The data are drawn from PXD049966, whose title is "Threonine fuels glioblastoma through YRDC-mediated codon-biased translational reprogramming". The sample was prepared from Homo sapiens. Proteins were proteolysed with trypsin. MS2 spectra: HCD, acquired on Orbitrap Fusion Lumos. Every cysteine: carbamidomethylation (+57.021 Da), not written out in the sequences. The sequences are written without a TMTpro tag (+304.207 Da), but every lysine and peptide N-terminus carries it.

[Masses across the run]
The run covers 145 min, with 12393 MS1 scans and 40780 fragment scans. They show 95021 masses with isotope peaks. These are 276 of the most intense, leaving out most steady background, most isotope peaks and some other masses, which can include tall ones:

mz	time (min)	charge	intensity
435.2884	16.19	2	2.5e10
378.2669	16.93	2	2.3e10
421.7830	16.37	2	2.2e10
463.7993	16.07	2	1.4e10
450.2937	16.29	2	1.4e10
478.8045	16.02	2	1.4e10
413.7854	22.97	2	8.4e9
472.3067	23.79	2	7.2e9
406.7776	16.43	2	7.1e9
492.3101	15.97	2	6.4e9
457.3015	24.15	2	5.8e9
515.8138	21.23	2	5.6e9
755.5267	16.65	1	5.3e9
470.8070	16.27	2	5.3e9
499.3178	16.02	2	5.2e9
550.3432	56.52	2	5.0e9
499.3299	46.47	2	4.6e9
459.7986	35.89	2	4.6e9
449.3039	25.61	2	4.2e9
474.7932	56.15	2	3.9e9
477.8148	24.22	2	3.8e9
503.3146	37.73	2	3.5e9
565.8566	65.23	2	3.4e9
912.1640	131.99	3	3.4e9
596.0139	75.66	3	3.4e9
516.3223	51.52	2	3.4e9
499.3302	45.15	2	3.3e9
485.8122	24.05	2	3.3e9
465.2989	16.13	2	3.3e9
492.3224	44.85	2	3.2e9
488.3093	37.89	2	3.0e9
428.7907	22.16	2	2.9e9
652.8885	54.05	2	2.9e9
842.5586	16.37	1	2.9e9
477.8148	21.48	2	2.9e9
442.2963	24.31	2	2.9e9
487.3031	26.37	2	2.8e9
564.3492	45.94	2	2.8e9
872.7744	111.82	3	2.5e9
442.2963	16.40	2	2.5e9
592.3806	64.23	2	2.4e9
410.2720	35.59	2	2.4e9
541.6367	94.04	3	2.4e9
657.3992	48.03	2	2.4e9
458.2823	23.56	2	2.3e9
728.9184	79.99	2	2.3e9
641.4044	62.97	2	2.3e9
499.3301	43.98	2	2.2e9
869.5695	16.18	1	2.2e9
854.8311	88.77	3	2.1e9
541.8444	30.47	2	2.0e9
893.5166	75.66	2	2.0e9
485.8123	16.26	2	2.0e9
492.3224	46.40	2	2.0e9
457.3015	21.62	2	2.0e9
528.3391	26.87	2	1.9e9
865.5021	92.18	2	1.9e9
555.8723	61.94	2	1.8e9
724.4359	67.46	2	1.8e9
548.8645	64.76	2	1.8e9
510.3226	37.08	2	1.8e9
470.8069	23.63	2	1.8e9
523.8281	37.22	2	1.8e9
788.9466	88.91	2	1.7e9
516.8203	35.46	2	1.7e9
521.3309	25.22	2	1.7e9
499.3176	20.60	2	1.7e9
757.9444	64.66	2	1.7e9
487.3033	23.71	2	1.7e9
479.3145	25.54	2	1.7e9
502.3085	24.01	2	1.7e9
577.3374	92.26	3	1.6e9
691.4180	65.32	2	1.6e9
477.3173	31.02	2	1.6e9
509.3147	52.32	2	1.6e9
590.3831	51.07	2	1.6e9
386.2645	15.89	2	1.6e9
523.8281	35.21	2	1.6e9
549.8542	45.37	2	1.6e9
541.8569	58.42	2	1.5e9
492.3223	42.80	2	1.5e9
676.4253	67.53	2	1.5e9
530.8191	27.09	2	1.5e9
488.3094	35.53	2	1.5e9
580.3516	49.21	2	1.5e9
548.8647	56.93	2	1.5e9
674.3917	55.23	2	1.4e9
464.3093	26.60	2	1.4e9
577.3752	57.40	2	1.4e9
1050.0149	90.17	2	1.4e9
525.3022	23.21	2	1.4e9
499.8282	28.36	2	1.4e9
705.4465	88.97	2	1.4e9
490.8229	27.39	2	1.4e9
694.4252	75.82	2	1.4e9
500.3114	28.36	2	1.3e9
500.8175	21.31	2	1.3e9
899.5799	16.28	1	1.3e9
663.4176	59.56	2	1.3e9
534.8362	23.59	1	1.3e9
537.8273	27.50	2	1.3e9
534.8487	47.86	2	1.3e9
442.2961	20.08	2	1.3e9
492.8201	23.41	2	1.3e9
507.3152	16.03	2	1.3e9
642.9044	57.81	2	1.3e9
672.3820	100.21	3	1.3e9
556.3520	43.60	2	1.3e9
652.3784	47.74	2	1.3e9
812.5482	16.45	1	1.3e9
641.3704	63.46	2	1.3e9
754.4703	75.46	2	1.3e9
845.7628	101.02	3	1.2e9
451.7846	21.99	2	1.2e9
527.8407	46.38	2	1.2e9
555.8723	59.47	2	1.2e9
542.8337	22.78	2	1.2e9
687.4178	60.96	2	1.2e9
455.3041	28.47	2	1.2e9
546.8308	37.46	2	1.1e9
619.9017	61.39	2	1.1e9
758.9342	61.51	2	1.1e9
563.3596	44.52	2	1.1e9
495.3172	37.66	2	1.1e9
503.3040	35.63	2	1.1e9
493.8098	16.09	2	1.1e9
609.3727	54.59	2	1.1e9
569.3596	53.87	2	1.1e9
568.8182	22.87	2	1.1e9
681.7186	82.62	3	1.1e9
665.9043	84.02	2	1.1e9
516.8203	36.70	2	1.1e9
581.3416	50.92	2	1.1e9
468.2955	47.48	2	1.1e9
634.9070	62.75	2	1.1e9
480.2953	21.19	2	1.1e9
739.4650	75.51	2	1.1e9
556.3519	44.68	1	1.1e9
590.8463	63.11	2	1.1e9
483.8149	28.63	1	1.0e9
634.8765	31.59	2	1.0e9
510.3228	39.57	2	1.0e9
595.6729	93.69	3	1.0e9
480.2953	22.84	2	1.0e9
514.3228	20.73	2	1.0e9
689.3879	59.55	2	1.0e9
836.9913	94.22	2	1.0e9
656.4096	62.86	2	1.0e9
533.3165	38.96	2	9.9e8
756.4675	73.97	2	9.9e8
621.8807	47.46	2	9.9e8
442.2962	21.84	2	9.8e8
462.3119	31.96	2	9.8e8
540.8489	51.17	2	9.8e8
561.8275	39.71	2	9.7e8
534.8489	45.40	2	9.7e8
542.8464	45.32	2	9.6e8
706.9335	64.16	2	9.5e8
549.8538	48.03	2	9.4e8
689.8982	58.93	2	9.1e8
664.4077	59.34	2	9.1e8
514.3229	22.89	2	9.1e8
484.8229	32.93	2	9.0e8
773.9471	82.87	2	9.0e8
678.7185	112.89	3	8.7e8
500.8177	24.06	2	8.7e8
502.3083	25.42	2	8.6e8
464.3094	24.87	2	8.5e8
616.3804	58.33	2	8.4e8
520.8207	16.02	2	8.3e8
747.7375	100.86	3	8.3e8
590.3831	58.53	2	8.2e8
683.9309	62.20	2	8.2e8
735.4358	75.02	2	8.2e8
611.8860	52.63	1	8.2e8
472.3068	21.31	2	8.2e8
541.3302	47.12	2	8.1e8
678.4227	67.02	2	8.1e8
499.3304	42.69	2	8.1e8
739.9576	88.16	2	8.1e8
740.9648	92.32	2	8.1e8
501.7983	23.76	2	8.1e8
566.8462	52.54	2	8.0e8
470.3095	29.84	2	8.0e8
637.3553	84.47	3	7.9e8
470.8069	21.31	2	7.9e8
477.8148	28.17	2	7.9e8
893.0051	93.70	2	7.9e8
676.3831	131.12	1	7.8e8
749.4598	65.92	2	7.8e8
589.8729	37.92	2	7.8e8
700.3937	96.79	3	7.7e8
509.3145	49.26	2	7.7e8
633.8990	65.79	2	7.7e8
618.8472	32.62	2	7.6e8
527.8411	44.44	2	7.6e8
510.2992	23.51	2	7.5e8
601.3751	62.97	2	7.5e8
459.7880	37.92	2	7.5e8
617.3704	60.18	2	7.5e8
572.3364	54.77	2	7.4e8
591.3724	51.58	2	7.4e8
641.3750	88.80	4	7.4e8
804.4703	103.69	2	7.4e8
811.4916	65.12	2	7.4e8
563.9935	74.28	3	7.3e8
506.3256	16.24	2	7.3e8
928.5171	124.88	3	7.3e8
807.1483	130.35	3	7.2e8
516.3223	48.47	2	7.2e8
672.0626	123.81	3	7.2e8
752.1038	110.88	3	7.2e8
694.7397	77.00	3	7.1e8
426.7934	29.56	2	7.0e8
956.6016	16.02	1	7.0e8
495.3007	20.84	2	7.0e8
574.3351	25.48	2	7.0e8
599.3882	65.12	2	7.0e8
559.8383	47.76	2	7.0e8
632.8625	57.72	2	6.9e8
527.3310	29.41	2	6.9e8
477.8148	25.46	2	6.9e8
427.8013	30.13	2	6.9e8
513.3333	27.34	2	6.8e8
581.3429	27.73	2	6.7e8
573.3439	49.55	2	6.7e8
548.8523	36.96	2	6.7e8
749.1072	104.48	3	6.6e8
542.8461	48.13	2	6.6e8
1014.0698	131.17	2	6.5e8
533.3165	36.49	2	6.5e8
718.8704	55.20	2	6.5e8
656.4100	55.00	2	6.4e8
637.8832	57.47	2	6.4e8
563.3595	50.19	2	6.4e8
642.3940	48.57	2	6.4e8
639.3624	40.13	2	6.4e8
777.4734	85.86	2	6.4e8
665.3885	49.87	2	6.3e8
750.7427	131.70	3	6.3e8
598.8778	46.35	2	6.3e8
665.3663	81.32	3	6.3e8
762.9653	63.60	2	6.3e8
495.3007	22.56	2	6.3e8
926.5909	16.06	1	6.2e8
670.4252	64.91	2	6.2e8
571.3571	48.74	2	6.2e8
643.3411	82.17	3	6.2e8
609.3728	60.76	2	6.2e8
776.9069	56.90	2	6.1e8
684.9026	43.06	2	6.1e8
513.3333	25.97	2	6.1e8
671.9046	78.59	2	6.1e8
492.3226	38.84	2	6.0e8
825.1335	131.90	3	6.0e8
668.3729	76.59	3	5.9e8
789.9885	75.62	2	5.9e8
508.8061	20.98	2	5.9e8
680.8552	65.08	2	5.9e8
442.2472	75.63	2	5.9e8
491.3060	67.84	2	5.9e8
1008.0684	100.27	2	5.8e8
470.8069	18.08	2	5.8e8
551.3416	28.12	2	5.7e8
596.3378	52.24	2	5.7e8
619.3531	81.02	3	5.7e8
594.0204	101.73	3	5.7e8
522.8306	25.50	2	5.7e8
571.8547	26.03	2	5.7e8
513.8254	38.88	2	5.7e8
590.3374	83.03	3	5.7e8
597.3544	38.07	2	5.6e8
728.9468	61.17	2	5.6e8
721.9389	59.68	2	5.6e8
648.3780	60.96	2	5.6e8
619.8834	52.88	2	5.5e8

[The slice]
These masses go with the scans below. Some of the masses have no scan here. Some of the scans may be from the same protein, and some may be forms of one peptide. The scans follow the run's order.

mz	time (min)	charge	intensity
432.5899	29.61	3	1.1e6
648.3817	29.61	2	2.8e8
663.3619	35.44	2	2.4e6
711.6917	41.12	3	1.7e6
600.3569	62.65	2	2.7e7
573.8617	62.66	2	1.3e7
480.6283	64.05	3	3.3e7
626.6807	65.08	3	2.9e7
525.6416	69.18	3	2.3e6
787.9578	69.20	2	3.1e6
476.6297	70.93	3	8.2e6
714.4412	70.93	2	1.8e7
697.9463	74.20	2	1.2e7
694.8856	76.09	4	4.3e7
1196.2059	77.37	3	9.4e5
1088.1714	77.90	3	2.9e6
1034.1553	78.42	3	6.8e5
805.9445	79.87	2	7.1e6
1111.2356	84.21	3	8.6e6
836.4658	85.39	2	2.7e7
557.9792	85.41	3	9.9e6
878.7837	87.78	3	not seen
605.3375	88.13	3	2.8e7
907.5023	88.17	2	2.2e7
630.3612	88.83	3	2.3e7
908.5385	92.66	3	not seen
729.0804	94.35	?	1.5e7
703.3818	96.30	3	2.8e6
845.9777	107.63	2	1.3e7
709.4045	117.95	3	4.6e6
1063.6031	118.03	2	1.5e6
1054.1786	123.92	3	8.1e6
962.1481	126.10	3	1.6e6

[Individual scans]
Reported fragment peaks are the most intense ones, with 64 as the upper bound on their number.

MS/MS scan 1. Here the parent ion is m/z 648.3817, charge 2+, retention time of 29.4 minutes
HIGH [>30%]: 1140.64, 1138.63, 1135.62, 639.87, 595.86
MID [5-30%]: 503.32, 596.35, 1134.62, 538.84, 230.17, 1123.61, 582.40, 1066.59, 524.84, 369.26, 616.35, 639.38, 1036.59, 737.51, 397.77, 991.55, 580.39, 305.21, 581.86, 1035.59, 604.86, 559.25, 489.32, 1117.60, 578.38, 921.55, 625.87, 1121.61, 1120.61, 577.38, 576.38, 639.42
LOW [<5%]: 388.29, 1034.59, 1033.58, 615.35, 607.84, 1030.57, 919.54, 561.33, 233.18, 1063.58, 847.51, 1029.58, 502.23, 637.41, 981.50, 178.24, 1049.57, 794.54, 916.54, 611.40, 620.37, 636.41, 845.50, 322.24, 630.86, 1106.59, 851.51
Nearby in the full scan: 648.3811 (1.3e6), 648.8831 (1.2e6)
Sequences that fit: {"KGPNANS": "strong, 90%"}
Source protein: Ubiquitin-like FUBI-ribosomal protein eS30 fusion protein (FAU, P62861)
Peak identities: 305.21 = intact tag | 502.23 = y5 | 503.32 = b4++ | 538.84 = b5++ | 559.25 = y6 | 595.86 = b6++ | 639.38 = prec-H2O++ | 639.87 = prec-NH3++ | 737.51 = b1 | 794.54 = b2

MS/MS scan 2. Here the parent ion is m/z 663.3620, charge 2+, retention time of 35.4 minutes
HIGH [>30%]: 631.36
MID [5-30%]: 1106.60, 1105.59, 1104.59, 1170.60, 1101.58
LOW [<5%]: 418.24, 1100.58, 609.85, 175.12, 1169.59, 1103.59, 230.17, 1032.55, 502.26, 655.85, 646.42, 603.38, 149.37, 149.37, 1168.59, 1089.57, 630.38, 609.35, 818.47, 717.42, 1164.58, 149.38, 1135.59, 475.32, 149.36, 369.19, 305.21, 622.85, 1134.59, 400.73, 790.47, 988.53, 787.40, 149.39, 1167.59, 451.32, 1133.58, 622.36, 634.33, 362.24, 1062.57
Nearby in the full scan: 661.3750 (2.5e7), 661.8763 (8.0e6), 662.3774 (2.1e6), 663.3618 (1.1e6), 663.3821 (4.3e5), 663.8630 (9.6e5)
Sequences that fit: {"GLQNTM(+15.99)SVR": "strong, 90%"}
Source protein: WD repeat-containing protein 36 (WDR36, Q8NI36)
Peak identities: 175.12 = y1 | 305.21 = intact tag | 362.24 = b1 | 475.32 = b2 | 603.38 = b3 | 631.36 = prec-CH4SO++ | 717.42 = b4 | 787.40 = y7-CH4SO | 790.47 = a5 | 818.47 = b5 | 988.53 = b7-CH4SO | 1133.58 = b8-H2O | 1134.59 = b8-H2O M+1 | 1135.59 = b8-H2O M+2

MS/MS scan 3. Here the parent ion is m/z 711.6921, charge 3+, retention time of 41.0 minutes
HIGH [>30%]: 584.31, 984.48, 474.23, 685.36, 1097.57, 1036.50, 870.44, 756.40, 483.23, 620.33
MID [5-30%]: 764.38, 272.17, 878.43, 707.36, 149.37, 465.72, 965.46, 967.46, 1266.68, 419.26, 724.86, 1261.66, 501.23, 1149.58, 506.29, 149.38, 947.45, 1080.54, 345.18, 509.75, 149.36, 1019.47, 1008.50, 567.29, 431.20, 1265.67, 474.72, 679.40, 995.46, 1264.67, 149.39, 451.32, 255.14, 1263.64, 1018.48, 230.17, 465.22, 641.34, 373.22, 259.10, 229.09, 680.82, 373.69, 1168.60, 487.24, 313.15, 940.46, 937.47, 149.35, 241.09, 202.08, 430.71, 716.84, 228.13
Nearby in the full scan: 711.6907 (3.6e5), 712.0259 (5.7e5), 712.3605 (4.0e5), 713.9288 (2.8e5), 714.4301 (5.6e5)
Sequences that fit: {"NSNSGNSALNNATPNTPR": "very strong, 99%"}
Source protein: Myocardin-related transcription factor B (MRTFB, Q9ULH7)
Peak identities: 202.08 = internal SN | 228.13 = internal LN | 229.09 = internal NN | 241.09 = internal NSG-H2O | 255.14 = y2-NH3 | 259.10 = internal NSG | 272.17 = y2 | 313.15 = internal TPN | 373.22 = y3 | 419.26 = b1 | 506.29 = b2 | 567.29 = y5-NH3 | 584.31 = y5 | 620.33 = b3 | 685.36 = y6 | 707.36 = b4 | 756.40 = y7 | 764.38 = b5 | 870.44 = y8 | 878.43 = b6 | 937.47 = a7 | 947.45 = b7-H2O | 965.46 = b7 | 967.46 = y9-NH3 | 984.48 = y9 | 1008.50 = a8 | 1018.48 = b8-H2O | 1019.47 = b8-NH3 | 1036.50 = b8 | 1080.54 = y10-NH3 | 1097.57 = y10 | 1149.58 = b9 | 1168.60 = y11

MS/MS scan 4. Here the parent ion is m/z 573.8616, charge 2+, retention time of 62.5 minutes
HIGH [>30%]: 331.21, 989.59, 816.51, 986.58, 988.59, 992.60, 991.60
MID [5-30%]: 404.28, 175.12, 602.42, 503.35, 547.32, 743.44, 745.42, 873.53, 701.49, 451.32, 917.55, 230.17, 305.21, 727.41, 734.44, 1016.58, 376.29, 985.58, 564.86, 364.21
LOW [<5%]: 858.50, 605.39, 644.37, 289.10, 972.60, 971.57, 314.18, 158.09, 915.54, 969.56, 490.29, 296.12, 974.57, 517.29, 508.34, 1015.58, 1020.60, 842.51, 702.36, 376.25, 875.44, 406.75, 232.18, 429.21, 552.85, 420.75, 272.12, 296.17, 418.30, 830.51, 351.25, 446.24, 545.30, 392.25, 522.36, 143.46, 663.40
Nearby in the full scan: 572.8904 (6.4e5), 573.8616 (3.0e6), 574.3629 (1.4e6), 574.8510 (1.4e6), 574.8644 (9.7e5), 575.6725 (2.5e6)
Sequences that fit: {"VVVVDGVR": "very strong, 99%"}
Source protein: Trifunctional enzyme subunit beta, mitochondrial (HADHB, P55084)
Peak identities: 158.09 = y1-NH3 | 175.12 = y1 | 272.12 = internal VDG | 305.21 = intact tag | 314.18 = y3-NH3 | 331.21 = y3 | 376.29 = a1 | 404.28 = b1 | 429.21 = y4-NH3 | 446.24 = y4 | 503.35 = b2 | 545.30 = y5 | 564.86 = prec-H2O++ | 602.42 = b3 | 644.37 = y6 | 701.49 = b4 | 743.44 = y7 | 816.51 = b5 | 873.53 = b6 | 972.60 = b7

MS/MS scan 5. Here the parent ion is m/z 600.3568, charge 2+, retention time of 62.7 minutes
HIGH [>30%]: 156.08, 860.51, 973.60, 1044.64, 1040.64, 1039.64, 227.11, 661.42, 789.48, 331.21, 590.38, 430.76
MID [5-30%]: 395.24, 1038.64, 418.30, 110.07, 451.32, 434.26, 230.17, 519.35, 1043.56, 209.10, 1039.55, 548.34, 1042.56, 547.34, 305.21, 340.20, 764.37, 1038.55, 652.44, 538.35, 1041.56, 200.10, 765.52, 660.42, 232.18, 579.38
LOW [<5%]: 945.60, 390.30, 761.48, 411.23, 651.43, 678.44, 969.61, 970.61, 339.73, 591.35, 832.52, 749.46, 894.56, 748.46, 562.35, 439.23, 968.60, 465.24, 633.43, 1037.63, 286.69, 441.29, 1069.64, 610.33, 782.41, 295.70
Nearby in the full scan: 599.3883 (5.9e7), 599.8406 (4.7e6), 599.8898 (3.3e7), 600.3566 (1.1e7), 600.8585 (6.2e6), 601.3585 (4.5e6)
Sequences that fit: {"ITAAQALAH": "very strong, 99%"}
Source protein: Mitogen-activated protein kinase 14 (MAPK14, Q16539)
Peak identities: 110.07 = Imm-H | 156.08 = y1 | 200.10 = internal AQ | 209.10 = y2-H2O | 227.11 = y2 | 305.21 = intact tag | 340.20 = y3 | 390.30 = a1 | 411.23 = y4 | 418.30 = b1 | 519.35 = b2 | 590.38 = b3 | 591.35 = prec-H2O++ | 610.33 = y6 | 633.43 = a4 | 661.42 = b4 | 761.48 = a5 | 782.41 = y8 | 789.48 = b5 | 832.52 = a6 | 860.51 = b6 | 945.60 = a7 | 973.60 = b7 | 1044.64 = b8

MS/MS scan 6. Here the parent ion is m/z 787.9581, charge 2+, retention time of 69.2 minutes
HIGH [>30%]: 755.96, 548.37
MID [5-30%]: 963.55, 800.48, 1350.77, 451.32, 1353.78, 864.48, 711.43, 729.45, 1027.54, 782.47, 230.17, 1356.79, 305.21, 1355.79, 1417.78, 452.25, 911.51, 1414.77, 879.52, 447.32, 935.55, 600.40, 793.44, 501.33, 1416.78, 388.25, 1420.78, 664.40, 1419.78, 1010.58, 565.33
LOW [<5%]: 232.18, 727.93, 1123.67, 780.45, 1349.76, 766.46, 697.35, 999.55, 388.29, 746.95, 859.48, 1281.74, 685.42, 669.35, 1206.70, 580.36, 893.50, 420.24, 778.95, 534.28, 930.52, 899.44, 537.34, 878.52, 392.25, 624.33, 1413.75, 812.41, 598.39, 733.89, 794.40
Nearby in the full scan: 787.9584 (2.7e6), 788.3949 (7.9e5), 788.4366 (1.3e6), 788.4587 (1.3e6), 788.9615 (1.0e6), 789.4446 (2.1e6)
Sequences that fit: {"M(+15.99)IVEAYPK": "very strong, 99%"}
Source protein: Trifunctional enzyme subunit beta, mitochondrial (HADHB, P55084)
Peak identities: 305.21 = intact tag | 451.32 = y1 | 452.25 = b1 | 501.33 = b2-CH4SO | 537.34 = a2 | 548.37 = y2 | 565.33 = b2 | 600.40 = b3-CH4SO | 664.40 = b3 | 711.43 = y3 | 729.45 = b4-CH4SO | 755.96 = prec-CH4SO++ | 778.95 = prec-H2O++ | 782.47 = y4 | 793.44 = b4 | 800.48 = b5-CH4SO | 864.48 = b5 | 893.50 = y5-H2O | 911.51 = y5 | 963.55 = b6-CH4SO | 999.55 = a6 | 1010.58 = y6 | 1027.54 = b6 | 1123.67 = y7

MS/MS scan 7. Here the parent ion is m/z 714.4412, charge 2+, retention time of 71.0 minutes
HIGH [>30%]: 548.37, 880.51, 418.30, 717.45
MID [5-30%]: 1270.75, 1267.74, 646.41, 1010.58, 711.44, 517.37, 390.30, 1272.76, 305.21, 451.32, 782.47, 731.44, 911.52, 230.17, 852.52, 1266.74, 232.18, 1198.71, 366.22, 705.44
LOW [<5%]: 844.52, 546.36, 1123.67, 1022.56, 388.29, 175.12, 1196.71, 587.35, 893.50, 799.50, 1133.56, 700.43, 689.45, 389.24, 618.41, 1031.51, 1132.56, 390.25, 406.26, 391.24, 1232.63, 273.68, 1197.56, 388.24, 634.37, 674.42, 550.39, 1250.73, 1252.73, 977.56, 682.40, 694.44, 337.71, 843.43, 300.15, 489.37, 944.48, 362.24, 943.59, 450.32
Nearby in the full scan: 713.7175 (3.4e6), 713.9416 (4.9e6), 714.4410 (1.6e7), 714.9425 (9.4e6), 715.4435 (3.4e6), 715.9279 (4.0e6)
Relative to scan 6, the neutral mass is about 147.03 Da lighter. Shared peaks include scan 6's y1, y2, y3, y4, y5 and y6. Moved by the same mass: that scan's b2 to 418.30 (b1 here), b3 to 517.37 (b2 here), b4 to 646.41 (b3 here), b5 to 717.45 (b4 here), b6 to 880.51 (b5 here).
Sequences that fit: {"IVEAYPK": "very strong, 99%"}
Source protein: Trifunctional enzyme subunit beta, mitochondrial (HADHB, P55084)
Peak identities: 300.15 = internal VEA | 305.21 = intact tag | 390.30 = a1 | 418.30 = b1 | 451.32 = y1 | 489.37 = a2 | 517.37 = b2 | 548.37 = y2 | 618.41 = a3 | 646.41 = b3 | 689.45 = a4 | 705.44 = prec-H2O++ | 711.44 = y3 | 717.45 = b4 | 782.47 = y4 | 852.52 = a5 | 880.51 = b5 | 893.50 = y5-H2O | 911.52 = y5 | 977.56 = b6 | 1010.58 = y6

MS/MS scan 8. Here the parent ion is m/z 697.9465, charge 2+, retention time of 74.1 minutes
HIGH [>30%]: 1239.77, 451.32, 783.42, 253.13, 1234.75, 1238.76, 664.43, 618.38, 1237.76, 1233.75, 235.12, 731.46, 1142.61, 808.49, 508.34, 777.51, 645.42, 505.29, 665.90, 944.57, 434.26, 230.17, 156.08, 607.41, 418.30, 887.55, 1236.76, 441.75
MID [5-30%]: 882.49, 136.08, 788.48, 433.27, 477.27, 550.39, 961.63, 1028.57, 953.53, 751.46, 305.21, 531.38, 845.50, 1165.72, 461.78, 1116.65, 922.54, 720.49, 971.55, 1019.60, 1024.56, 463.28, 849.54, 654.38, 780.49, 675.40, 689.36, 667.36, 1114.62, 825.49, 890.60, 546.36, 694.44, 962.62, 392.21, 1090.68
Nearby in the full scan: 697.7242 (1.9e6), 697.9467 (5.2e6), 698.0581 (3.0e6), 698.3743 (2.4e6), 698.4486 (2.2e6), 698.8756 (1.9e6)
Sequences that fit: {"EAIIGVGK": "very strong, 99%"}
Source protein: Myocardin-related transcription factor B (MRTFB, Q9ULH7)
Peak identities: 305.21 = intact tag | 434.26 = b1 | 451.32 = y1 | 505.29 = b2 | 508.34 = y2 | 607.41 = y3 | 618.38 = b3 | 664.43 = y4 | 731.46 = b4 | 777.51 = y5 | 788.48 = b5 | 887.55 = b6 | 890.60 = y6 | 944.57 = b7 | 961.63 = y7
Further peaks fit a co-eluting peptide: SAPAGASEPPPPGGVGLGIR/3 at m/z 697.72, with 463.28 = b2 | 825.49 = y9 | 922.54 = y10 | 1019.60 = y11 | 1116.65 = y12

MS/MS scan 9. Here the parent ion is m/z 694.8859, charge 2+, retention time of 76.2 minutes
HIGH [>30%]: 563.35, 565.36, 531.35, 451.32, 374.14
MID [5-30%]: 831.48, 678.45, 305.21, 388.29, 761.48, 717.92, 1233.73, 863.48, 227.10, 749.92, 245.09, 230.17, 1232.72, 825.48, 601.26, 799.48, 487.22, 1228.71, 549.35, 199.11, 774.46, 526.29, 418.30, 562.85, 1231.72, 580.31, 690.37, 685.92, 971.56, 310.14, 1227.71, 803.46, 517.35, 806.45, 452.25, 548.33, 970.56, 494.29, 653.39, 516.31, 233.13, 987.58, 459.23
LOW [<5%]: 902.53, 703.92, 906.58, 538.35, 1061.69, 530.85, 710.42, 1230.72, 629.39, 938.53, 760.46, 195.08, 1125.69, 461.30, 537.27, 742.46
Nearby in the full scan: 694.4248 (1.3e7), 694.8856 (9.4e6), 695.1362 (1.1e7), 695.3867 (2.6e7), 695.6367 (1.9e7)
Sequences that fit: unassigned

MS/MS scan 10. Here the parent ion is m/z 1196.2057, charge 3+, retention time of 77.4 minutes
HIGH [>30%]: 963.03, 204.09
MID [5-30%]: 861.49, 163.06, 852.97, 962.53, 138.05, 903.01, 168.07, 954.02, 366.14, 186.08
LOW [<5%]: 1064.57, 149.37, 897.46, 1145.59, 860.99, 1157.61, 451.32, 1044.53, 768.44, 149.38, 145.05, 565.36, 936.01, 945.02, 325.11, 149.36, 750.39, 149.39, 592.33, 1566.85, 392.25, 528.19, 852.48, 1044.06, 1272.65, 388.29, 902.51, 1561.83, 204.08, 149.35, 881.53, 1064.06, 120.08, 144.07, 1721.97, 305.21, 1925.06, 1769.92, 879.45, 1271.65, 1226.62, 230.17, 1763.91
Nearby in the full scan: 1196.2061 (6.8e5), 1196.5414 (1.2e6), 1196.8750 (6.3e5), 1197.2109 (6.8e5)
Sequences that fit: {"SAEGTFFIN(+1864.63)K": "strong, 90%"}
Source protein: Beta-hexosaminidase subunit alpha (HEXA, P06865)
Peak identities: 120.08 = Imm-F | 138.05 = HexNAc fragment oxonium | 144.07 = HexNAc fragment oxonium | 168.07 = HexNAc-2H2O oxonium | 186.08 = HexNAc-H2O oxonium | 204.09 = HexNAc oxonium | 305.21 = intact tag | 366.14 = HexHexNAc oxonium | 392.25 = b1 | 451.32 = y1 | 528.19 = Hex2HexNAc oxonium | 565.36 = y2 | 592.33 = b3 | 750.39 = b5 | 861.49 = Y0++ | 879.45 = b6-H2O | 897.46 = b6 | 963.03 = Y1++ | 1044.53 = b7 | 1064.57 = Y2++ | 1145.59 = Y3++ | 1157.61 = b8 | 1226.62 = Y4++ | 1271.65 = b9 | 1272.65 = b9 M+1 | 1721.97 = Y0 | 1925.06 = Y1

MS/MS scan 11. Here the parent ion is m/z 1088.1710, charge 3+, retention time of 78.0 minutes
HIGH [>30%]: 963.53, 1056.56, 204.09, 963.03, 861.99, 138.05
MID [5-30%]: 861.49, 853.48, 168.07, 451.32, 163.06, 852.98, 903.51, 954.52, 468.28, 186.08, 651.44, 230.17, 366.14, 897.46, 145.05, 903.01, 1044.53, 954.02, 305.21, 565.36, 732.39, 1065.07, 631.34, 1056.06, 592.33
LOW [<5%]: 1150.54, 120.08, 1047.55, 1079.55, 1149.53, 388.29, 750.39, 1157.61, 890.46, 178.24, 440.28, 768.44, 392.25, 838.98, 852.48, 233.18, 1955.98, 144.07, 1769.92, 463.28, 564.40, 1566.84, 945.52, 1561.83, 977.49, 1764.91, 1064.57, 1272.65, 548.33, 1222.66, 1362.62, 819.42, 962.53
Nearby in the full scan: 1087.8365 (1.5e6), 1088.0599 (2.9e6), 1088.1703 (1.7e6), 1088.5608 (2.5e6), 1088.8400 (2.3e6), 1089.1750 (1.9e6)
Sequences that fit: {"SAEGTFFIN(+1540.53)K": "strong, 90%"}
Source protein: Beta-hexosaminidase subunit alpha (HEXA, P06865)
Peak identities: 120.08 = Imm-F | 138.05 = HexNAc fragment oxonium | 144.07 = HexNAc fragment oxonium | 168.07 = HexNAc-2H2O oxonium | 186.08 = HexNAc-H2O oxonium | 204.09 = HexNAc oxonium | 305.21 = intact tag | 366.14 = HexHexNAc oxonium | 392.25 = b1 | 451.32 = y1 | 463.28 = b2 | 548.33 = y2-NH3 | 565.36 = y2 | 592.33 = b3 | 631.34 = b4-H2O | 732.39 = b5-H2O | 750.39 = b5 | 861.49 = Y0++ | 861.99 = Y0++ M+1 | 897.46 = b6 | 963.03 = Y1++ | 963.53 = Y1++ M+1 | 1044.53 = b7 | 1064.57 = Y2++ | 1065.07 = Y2++ M+1 | 1157.61 = b8

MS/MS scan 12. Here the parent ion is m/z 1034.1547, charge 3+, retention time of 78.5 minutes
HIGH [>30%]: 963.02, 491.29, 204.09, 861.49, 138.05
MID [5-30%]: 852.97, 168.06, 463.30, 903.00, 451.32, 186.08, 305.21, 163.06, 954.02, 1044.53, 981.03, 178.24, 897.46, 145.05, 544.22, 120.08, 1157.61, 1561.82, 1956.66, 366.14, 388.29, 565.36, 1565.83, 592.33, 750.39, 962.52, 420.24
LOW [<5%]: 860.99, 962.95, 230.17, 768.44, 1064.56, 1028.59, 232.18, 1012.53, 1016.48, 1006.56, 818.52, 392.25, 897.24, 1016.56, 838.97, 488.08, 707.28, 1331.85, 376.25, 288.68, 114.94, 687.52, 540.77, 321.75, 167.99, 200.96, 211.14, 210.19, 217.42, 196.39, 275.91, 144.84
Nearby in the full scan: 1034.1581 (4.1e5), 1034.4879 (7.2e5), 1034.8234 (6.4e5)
Sequences that fit: {"SAEGTFFIN(+1378.48)K": "strong, 90%"}
Source protein: Beta-hexosaminidase subunit alpha (HEXA, P06865)
Peak identities: 120.08 = Imm-F | 138.05 = HexNAc fragment oxonium | 168.06 = HexNAc-2H2O oxonium | 186.08 = HexNAc-H2O oxonium | 204.09 = HexNAc oxonium | 305.21 = intact tag | 366.14 = HexHexNAc oxonium | 392.25 = b1 | 451.32 = y1 | 565.36 = y2 | 592.33 = b3 | 750.39 = b5 | 861.49 = Y0++ | 897.46 = b6 | 963.02 = Y1++ | 1044.53 = b7 | 1064.56 = Y2++ | 1157.61 = b8

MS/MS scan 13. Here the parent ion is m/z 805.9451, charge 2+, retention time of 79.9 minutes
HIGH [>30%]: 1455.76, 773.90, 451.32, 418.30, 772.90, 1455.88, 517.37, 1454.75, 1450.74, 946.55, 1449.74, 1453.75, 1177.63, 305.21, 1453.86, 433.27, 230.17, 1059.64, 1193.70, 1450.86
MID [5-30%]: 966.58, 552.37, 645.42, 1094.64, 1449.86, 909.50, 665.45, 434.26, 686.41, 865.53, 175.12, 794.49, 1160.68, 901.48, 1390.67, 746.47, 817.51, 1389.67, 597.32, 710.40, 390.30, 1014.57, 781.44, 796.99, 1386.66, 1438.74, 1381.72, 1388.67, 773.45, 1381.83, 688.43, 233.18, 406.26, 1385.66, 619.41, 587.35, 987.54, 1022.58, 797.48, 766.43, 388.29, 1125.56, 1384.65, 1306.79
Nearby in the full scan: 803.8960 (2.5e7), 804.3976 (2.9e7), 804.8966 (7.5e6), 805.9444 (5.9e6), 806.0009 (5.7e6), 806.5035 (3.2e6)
Sequences that fit: {"EYLAQLSNNVR": "strong, 90%"}
Source protein: Divergent protein kinase domain 2A (DIPK2A, Q8NDZ4)
Peak identities: 175.12 = y1 | 305.21 = intact tag | 406.26 = a1 | 434.26 = b1 | 597.32 = b2 | 710.40 = b3 | 781.44 = b4 | 901.48 = y8 | 909.50 = b5 | 1014.57 = y9 | 1022.58 = b6 | 1177.63 = y10

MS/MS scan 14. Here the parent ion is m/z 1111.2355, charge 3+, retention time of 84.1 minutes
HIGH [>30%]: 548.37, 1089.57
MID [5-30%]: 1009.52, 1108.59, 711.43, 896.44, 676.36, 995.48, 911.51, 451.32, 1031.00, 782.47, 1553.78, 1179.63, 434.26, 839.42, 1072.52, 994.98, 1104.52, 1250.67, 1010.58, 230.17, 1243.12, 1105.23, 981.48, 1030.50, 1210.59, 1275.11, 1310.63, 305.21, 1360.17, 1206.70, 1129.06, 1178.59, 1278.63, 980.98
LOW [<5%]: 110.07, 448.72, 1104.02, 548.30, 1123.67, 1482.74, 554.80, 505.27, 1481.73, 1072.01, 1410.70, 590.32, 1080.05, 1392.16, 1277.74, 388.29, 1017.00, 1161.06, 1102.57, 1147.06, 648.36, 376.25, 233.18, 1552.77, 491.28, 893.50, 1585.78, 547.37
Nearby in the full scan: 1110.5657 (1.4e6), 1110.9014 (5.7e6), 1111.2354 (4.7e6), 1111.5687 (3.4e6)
Sequences that fit: {"EGGQYGLVAACAAGGQGHAM(+15.99)IVEAYPK as its M+2 isotope": "very strong, 99%"}
Source protein: Trifunctional enzyme subunit beta, mitochondrial (HADHB, P55084)
Peak identities: 110.07 = Imm-H | 305.21 = intact tag | 434.26 = b1 | 451.32 = y1 | 491.28 = b2 | 548.30 = b3 | 548.37 = y2 | 648.36 = a4 | 676.36 = b4 | 711.43 = y3 | 782.47 = y4 | 839.42 = b5 | 893.50 = y5-H2O | 896.44 = b6 | 911.51 = y5 | 994.98 = b18++ | 995.48 = b18++ M+1 | 1009.52 = b7 | 1010.58 = y6 | 1030.50 = b19++ | 1031.00 = b19++ M+1 | 1104.02 = b20++ | 1104.52 = b20++ M+1 | 1108.59 = b8 | 1123.67 = y7 | 1179.63 = b9 | 1206.70 = y8-CH4SO | 1250.67 = b10 | 1277.74 = y9-CH4SO | 1410.70 = b11 | 1481.73 = b12 | 1482.74 = b12 M+1 | 1552.77 = b13 | 1553.78 = b13 M+1

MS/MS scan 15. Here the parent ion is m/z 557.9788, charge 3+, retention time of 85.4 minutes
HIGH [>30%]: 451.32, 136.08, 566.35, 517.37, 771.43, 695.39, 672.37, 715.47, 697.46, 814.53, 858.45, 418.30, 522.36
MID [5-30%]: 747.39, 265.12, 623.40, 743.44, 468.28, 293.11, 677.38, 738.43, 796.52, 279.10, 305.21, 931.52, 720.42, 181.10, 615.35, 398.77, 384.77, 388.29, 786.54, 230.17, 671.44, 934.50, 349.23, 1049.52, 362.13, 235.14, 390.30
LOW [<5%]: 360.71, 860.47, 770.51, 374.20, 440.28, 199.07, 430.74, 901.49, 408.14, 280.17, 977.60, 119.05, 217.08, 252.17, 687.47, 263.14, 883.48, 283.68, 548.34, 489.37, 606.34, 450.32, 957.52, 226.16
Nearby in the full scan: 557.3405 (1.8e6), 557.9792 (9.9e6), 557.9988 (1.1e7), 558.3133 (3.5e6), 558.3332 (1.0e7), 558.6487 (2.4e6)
Sequences that fit: {"YFGVYDTAK": "very strong, 99%"}
Source protein: ADP/ATP translocase 3 (SLC25A6, P12236) (or a close relative)
Peak identities: 136.08 = Imm-Y | 226.16 = y1++ | 305.21 = intact tag | 360.71 = y4-H2O++ | 440.28 = a1 | 451.32 = y1 | 468.28 = b1 | 522.36 = y2 | 615.35 = b2 | 623.40 = y3 | 672.37 = b3 | 720.42 = y4-H2O | 738.43 = y4 | 743.44 = a4 | 771.43 = b4 | 883.48 = y5-H2O | 901.49 = y5 | 934.50 = b5 | 1049.52 = b6

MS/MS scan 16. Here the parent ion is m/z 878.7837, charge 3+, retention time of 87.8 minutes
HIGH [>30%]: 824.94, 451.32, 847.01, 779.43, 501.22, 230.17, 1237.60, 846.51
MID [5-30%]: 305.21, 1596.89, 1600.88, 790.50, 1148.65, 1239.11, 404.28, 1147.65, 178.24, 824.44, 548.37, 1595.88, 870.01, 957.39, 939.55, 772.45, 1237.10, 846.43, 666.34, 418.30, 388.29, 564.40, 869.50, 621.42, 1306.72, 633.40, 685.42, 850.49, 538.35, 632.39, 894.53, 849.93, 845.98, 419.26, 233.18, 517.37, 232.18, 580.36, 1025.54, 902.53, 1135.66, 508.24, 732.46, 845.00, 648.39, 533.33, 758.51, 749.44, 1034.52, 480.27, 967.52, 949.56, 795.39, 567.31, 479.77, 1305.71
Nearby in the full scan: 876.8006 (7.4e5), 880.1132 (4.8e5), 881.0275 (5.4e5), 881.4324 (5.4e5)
Sequences that fit: {"FDDCDKEACLSFSK": "strong, 90%"}
Source protein: Divergent protein kinase domain 2A (DIPK2A, Q8NDZ4)
Peak identities: 305.21 = intact tag | 451.32 = y1 | 538.35 = y2 | 567.31 = b2 | 685.42 = y3 | 772.45 = y4 | 795.39 = b8++ | 957.39 = b5 | 1034.52 = y12++

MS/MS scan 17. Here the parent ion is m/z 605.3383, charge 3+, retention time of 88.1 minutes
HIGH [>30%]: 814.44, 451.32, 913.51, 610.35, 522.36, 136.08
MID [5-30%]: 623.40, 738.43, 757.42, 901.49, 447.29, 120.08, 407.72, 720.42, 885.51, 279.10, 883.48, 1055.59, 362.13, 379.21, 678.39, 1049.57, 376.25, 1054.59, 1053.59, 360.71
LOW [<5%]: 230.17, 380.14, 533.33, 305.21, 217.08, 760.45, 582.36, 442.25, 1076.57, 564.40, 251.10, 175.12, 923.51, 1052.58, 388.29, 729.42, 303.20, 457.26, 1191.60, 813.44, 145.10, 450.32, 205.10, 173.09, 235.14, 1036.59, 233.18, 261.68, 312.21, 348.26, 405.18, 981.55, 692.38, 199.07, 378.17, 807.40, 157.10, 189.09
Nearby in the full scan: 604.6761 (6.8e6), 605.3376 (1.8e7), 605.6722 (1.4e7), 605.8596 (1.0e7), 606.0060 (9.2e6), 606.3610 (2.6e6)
Relative to scan 15, this peptide measures about 142.08 Da heavier. Recurring here: scan 15's y1, y2, y3, y4 and y5. Shifted by that mass: scan 15's b1 to 610.35 (b3 here), b2 to 757.42 (b4 here), b3 to 814.44 (b5 here), b4 to 913.51 (b6 here), b5 to 1076.57 (b7 here).
Sequences that fit: {"AAYFGVYDTAK": "very strong, 99%"}
Source protein: ADP/ATP translocase 3 (SLC25A6, P12236) (or a close relative)
Peak identities: 120.08 = Imm-F | 136.08 = Imm-Y | 145.10 = internal TA-CO | 157.10 = internal GV | 173.09 = internal TA | 189.09 = internal DT-CO | 199.07 = internal DT-H2O | 205.10 = internal FG | 217.08 = internal DT | 251.10 = internal YD-CO | 261.68 = y2++ | 279.10 = internal YD | 303.20 = y3-H2O++ | 305.21 = intact tag | 312.21 = y3++ | 348.26 = a1 | 360.71 = y4-H2O++ | 362.13 = internal YDT-H2O | 376.25 = b1 | 378.17 = internal VYD | 380.14 = internal YDT | 442.25 = y5-H2O++ | 447.29 = b2 | 451.32 = y1 | 522.36 = y2 | 582.36 = a3 | 610.35 = b3 | 623.40 = y3 | 720.42 = y4-H2O | 729.42 = a4 | 738.43 = y4 | 757.42 = b4 | 814.44 = b5 | 883.48 = y5-H2O | 885.51 = a6 | 901.49 = y5 | 913.51 = b6 | 1076.57 = b7 | 1191.60 = b8

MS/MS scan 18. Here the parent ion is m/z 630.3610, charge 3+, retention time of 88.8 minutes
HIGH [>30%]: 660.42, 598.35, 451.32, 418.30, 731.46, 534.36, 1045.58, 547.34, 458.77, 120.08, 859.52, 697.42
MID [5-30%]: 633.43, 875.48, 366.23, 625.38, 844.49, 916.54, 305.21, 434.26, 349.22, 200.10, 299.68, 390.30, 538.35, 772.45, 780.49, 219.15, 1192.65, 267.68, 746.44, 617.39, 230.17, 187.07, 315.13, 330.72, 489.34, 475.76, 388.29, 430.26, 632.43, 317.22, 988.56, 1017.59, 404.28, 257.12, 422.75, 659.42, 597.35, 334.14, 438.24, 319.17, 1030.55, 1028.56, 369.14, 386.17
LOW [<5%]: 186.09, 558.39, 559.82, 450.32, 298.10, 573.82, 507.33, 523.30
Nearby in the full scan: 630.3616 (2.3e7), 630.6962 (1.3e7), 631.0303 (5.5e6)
Sequences that fit: {"ELIAQGEFVM(+15.99)K": "very strong, 99%"}
Source protein: Electron transfer flavoprotein regulatory factor 1 (ETFRF1, Q6IPR1)
Peak identities: 120.08 = Imm-F | 186.09 = internal QG | 187.07 = internal GE | 200.10 = internal AQ | 257.12 = internal AQG | 267.68 = y2-CH4SO++ | 299.68 = y2++ | 305.21 = intact tag | 315.13 = internal QGE | 317.22 = y3-CH4SO++ | 334.14 = internal GEF | 349.22 = y3++ | 386.17 = internal AQGE | 422.75 = y4++ | 434.26 = b1 | 451.32 = y1 | 534.36 = y2-CH4SO | 547.34 = b2 | 598.35 = y2 | 632.43 = a3 | 633.43 = y3-CH4SO | 660.42 = b3 | 697.42 = y3 | 731.46 = b4 | 780.49 = y4-CH4SO | 844.49 = y4 | 859.52 = b5 | 916.54 = b6 | 1017.59 = a7 | 1028.56 = b7-NH3 | 1030.55 = y6 | 1045.58 = b7 | 1192.65 = b8

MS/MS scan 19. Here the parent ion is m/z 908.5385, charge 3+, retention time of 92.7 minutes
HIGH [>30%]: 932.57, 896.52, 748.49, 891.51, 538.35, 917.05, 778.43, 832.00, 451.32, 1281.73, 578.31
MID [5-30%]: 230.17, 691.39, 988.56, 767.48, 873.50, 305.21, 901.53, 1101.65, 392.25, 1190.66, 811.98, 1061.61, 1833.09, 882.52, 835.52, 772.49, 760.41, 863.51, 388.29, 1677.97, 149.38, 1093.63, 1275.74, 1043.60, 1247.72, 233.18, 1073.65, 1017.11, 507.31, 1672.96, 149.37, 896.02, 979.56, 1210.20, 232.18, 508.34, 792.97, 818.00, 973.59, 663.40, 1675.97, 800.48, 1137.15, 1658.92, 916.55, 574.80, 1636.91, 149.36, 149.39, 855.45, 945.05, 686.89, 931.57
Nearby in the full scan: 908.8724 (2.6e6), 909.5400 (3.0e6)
Sequences that fit: {"SGEISLPIKEEPSPISK": "very strong, 99%"}
Source protein: Myocardin-related transcription factor B (MRTFB, Q9ULH7)
Peak identities: 305.21 = intact tag | 392.25 = b1 | 451.32 = y1 | 538.35 = y2 | 578.31 = b3 | 663.40 = a4 | 691.39 = b4 | 748.49 = y4 | 760.41 = b5-H2O | 767.48 = b9++ | 772.49 = internal PIKE | 778.43 = b5 | 811.98 = y9++ | 832.00 = b10++ | 835.52 = y5 | 863.51 = a6 | 873.50 = b6-H2O | 891.51 = b6 | 896.52 = b11++ | 901.53 = internal PIKEE | 917.05 = y11++ | 932.57 = y6 | 945.05 = b12++ | 973.59 = y12++ | 979.56 = b13-H2O++ | 988.56 = b7 | 1017.11 = y13++ | 1043.60 = y7-H2O | 1061.61 = y7 | 1073.65 = y14++ | 1093.63 = b15++ | 1101.65 = b8 | 1137.15 = b16++ | 1190.66 = y8 | 1833.09 = y11

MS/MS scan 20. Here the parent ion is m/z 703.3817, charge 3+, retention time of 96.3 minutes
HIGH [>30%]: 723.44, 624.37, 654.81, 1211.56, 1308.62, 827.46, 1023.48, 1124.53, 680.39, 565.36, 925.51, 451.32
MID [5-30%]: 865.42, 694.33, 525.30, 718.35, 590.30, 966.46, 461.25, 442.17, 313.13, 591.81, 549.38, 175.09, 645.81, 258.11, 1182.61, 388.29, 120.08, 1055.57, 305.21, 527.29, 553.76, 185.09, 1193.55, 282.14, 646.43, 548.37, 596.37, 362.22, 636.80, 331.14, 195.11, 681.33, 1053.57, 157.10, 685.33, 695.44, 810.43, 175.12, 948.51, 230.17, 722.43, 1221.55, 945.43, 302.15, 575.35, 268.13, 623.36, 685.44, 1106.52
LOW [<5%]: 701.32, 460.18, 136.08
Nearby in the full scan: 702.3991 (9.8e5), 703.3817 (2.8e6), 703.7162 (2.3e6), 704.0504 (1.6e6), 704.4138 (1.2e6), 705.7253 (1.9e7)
Sequences that fit: {"GYVVW(+15.99)QEVFDNK": "strong, 90%"}
Source protein: Beta-hexosaminidase subunit alpha (HEXA, P06865)
Peak identities: 120.08 = Imm-F | 136.08 = Imm-Y | 305.21 = intact tag | 442.17 = internal W(+15.99)QE-H2O | 451.32 = y1 | 460.18 = internal W(+15.99)QE | 525.30 = b2 | 565.36 = y2 | 596.37 = a3 | 624.37 = b3 | 680.39 = y3 | 695.44 = a4 | 723.44 = b4 | 810.43 = y4-NH3 | 827.46 = y4 | 925.51 = b5 | 1053.57 = b6 | 1055.57 = y6 | 1182.61 = b7

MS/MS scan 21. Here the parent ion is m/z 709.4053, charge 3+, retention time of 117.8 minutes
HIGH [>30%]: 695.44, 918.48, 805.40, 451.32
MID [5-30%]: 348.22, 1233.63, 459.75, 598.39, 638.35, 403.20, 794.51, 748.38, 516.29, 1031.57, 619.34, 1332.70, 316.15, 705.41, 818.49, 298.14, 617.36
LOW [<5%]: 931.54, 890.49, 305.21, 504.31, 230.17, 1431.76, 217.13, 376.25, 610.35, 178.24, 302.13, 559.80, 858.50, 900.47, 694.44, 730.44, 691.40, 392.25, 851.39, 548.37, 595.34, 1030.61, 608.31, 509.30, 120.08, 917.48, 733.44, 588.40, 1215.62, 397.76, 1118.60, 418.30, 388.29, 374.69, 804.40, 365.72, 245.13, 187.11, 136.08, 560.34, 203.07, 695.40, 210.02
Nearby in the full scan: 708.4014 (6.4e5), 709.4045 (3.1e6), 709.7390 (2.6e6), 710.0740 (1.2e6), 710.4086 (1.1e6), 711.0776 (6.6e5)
Sequences that fit: {"AQDEGLLSDVVPFK": "very strong, 99%"}
Source protein: Trifunctional enzyme subunit beta, mitochondrial (HADHB, P55084)
Peak identities: 120.08 = Imm-F | 203.07 = internal SD | 217.13 = internal PF-CO | 245.13 = internal PF | 298.14 = internal LSD-H2O | 302.13 = internal SDV | 305.21 = intact tag | 316.15 = internal LSD | 348.22 = y3++ | 376.25 = b1 | 397.76 = y4++ | 451.32 = y1 | 504.31 = b2 | 598.39 = y2 | 619.34 = b3 | 695.44 = y3 | 748.38 = b4 | 794.51 = y4 | 805.40 = b5 | 890.49 = a6 | 900.47 = b6-H2O | 918.48 = b6 | 1031.57 = b7 | 1118.60 = b8 | 1215.62 = b9-H2O | 1233.63 = b9 | 1332.70 = b10 | 1431.76 = b11

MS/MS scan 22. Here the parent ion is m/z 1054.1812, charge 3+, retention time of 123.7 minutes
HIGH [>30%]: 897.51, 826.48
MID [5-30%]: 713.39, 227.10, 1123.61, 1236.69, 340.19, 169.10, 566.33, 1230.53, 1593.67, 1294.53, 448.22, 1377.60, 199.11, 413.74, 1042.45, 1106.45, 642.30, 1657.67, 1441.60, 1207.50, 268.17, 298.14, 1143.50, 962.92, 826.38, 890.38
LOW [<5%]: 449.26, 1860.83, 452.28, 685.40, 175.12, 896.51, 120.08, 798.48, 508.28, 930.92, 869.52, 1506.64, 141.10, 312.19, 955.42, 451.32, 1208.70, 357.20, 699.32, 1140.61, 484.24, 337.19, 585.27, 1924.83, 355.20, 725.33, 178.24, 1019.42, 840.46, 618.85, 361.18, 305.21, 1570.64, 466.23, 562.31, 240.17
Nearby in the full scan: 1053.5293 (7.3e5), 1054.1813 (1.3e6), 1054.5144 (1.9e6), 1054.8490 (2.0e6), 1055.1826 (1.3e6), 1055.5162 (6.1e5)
Sequences that fit: {"FNFLAPELPAVSEFSTSETM(+15.99)GHSADR": "very strong, 99%"}
Source protein: Trifunctional enzyme subunit beta, mitochondrial (HADHB, P55084)
Peak identities: 120.08 = Imm-F | 141.10 = internal AP-CO | 169.10 = internal AP | 175.12 = y1 | 199.11 = internal PE-CO | 227.10 = internal PE | 268.17 = internal PAV | 298.14 = internal APE | 305.21 = intact tag | 340.19 = internal PEL | 355.20 = internal PAVS | 361.18 = y3 | 448.22 = y4 | 452.28 = b1 | 484.24 = internal PAVSE | 508.28 = internal PELPA | 566.33 = b2 | 585.27 = y5 | 642.30 = y6 | 685.40 = a3 | 713.39 = b3 | 725.33 = y7-CH4SO | 798.48 = a4 | 826.38 = y8-CH4SO | 826.48 = b4 | 869.52 = a5 | 890.38 = y8 | 897.51 = b5 | 930.92 = y18-CH4SO++ | 955.42 = y9-CH4SO | 962.92 = y18++ | 1019.42 = y9 | 1042.45 = y10-CH4SO | 1106.45 = y10 | 1123.61 = b7 | 1143.50 = y11-CH4SO | 1207.50 = y11 | 1208.70 = a8 | 1230.53 = y12-CH4SO | 1236.69 = b8 | 1294.53 = y12 | 1377.60 = y13-CH4SO | 1441.60 = y13 | 1506.64 = y14-CH4SO | 1570.64 = y14 | 1593.67 = y15-CH4SO | 1657.67 = y15 | 1860.83 = y18-CH4SO | 1924.83 = y18

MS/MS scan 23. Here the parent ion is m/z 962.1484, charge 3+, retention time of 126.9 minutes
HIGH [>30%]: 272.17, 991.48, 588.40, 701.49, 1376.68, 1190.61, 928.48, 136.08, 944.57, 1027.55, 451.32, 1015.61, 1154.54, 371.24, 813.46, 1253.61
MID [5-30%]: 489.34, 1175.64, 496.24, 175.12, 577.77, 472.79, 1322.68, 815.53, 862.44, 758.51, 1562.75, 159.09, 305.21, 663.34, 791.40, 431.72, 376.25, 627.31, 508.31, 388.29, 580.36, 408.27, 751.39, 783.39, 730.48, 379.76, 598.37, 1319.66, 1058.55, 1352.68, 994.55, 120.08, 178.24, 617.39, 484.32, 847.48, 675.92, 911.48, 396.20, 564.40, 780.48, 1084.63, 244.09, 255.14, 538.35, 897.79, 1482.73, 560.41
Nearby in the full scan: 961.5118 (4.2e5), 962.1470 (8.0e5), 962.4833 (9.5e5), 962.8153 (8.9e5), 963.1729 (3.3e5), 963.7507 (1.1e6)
Sequences that fit: {"ALVIGGEACM(+15.99)WGEYVDNTNLVPR": "very strong, 99%"}
Source protein: Beta-hexosaminidase subunit alpha (HEXA, P06865)
Peak identities: 136.08 = Imm-Y | 159.09 = Imm-W | 175.12 = y1 | 244.09 = internal GGE | 255.14 = y2-NH3 | 272.17 = y2 | 305.21 = intact tag | 371.24 = y3 | 376.25 = b1 | 484.32 = y4 | 489.34 = b2 | 560.41 = a3 | 588.40 = b3 | 598.37 = y5 | 701.49 = b4 | 758.51 = b5 | 813.46 = y7 | 815.53 = b6 | 928.48 = y8 | 944.57 = b7 | 1015.61 = b8 | 1027.55 = y9 | 1175.64 = b9 | 1190.61 = y10 | 1319.66 = y11 | 1322.68 = b10 | 1376.68 = y12 | 1562.75 = y13

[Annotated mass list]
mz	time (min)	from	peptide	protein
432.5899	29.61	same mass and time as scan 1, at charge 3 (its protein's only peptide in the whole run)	KGPNANS	FAU (rests on one peptide)
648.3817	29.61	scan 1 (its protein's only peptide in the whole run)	KGPNANS	FAU (rests on one peptide)
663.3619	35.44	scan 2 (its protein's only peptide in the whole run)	GLQNTM(+15.99)SVR	WDR36 (rests on one peptide)
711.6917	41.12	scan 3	NSNSGNSALNNATPNTPR	MRTFB
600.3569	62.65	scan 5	ITAAQALAH	MAPK14
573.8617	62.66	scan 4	VVVVDGVR	HADHB
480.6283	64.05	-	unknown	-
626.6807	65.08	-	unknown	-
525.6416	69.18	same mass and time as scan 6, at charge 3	M(+15.99)IVEAYPK	HADHB
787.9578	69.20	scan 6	M(+15.99)IVEAYPK	HADHB
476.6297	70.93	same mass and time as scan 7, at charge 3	IVEAYPK	HADHB
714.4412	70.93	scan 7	IVEAYPK	HADHB
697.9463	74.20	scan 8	EAIIGVGK	MRTFB
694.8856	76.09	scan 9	unknown	-
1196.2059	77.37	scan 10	SAEGTFFIN(+1864.63)K	HEXA
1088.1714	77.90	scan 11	SAEGTFFIN(+1540.53)K	HEXA
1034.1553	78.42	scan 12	SAEGTFFIN(+1378.48)K	HEXA
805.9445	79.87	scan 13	EYLAQLSNNVR	DIPK2A
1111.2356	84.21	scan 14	EGGQYGLVAACAAGGQGHAM(+15.99)IVEAYPK as its M+2 isotope	HADHB
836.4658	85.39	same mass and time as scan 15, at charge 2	YFGVYDTAK	SLC25A6 (or a close relative)
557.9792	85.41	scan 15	YFGVYDTAK	SLC25A6 (or a close relative)
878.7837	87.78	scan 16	FDDCDKEACLSFSK	DIPK2A
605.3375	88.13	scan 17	AAYFGVYDTAK	SLC25A6 (or a close relative)
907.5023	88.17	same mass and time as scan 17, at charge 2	AAYFGVYDTAK	SLC25A6 (or a close relative)
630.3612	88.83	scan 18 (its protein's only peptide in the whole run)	ELIAQGEFVM(+15.99)K	ETFRF1 (rests on one peptide)
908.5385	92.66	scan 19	SGEISLPIKEEPSPISK	MRTFB
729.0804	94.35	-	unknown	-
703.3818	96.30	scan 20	GYVVW(+15.99)QEVFDNK	HEXA
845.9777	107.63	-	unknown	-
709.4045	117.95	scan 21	AQDEGLLSDVVPFK	HADHB
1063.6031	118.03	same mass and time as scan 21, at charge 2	AQDEGLLSDVVPFK	HADHB
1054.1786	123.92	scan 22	FNFLAPELPAVSEFSTSETM(+15.99)GHSADR	HADHB
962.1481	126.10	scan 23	ALVIGGEACM(+15.99)WGEYVDNTNLVPR	HEXA

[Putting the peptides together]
- Scans 3, 8 and 19: 3 peptides of Myocardin-related transcription factor B (MRTFB, Q9ULH7). These scans cover residues 157-164, 355-372 and 909-925 of its 1088 residues.
- Scans 4, 6, 7, 14, 21 and 22: 6 peptides of Trifunctional enzyme subunit beta, mitochondrial (HADHB, P55084). These scans cover residues 54-61, 204-229, 255-268 and 448-474 of its 474 residues.
- Scans 10, 11, 12, 20 and 23: 3 peptides of Beta-hexosaminidase subunit alpha (HEXA, P06865). These scans cover residues 149-158, 369-380 and 450-472 of its 529 residues.
- Scans 13 and 16: 2 peptides of Divergent protein kinase domain 2A (DIPK2A, Q8NDZ4). These scans cover residues 334-347 and 420-430 of its 430 residues.
- Scans 15 and 17: 2 peptides of ADP/ATP translocase 3 (SLC25A6, P12236). These scans cover residues 189-199 of its 298 residues. Each could also come from a close relative.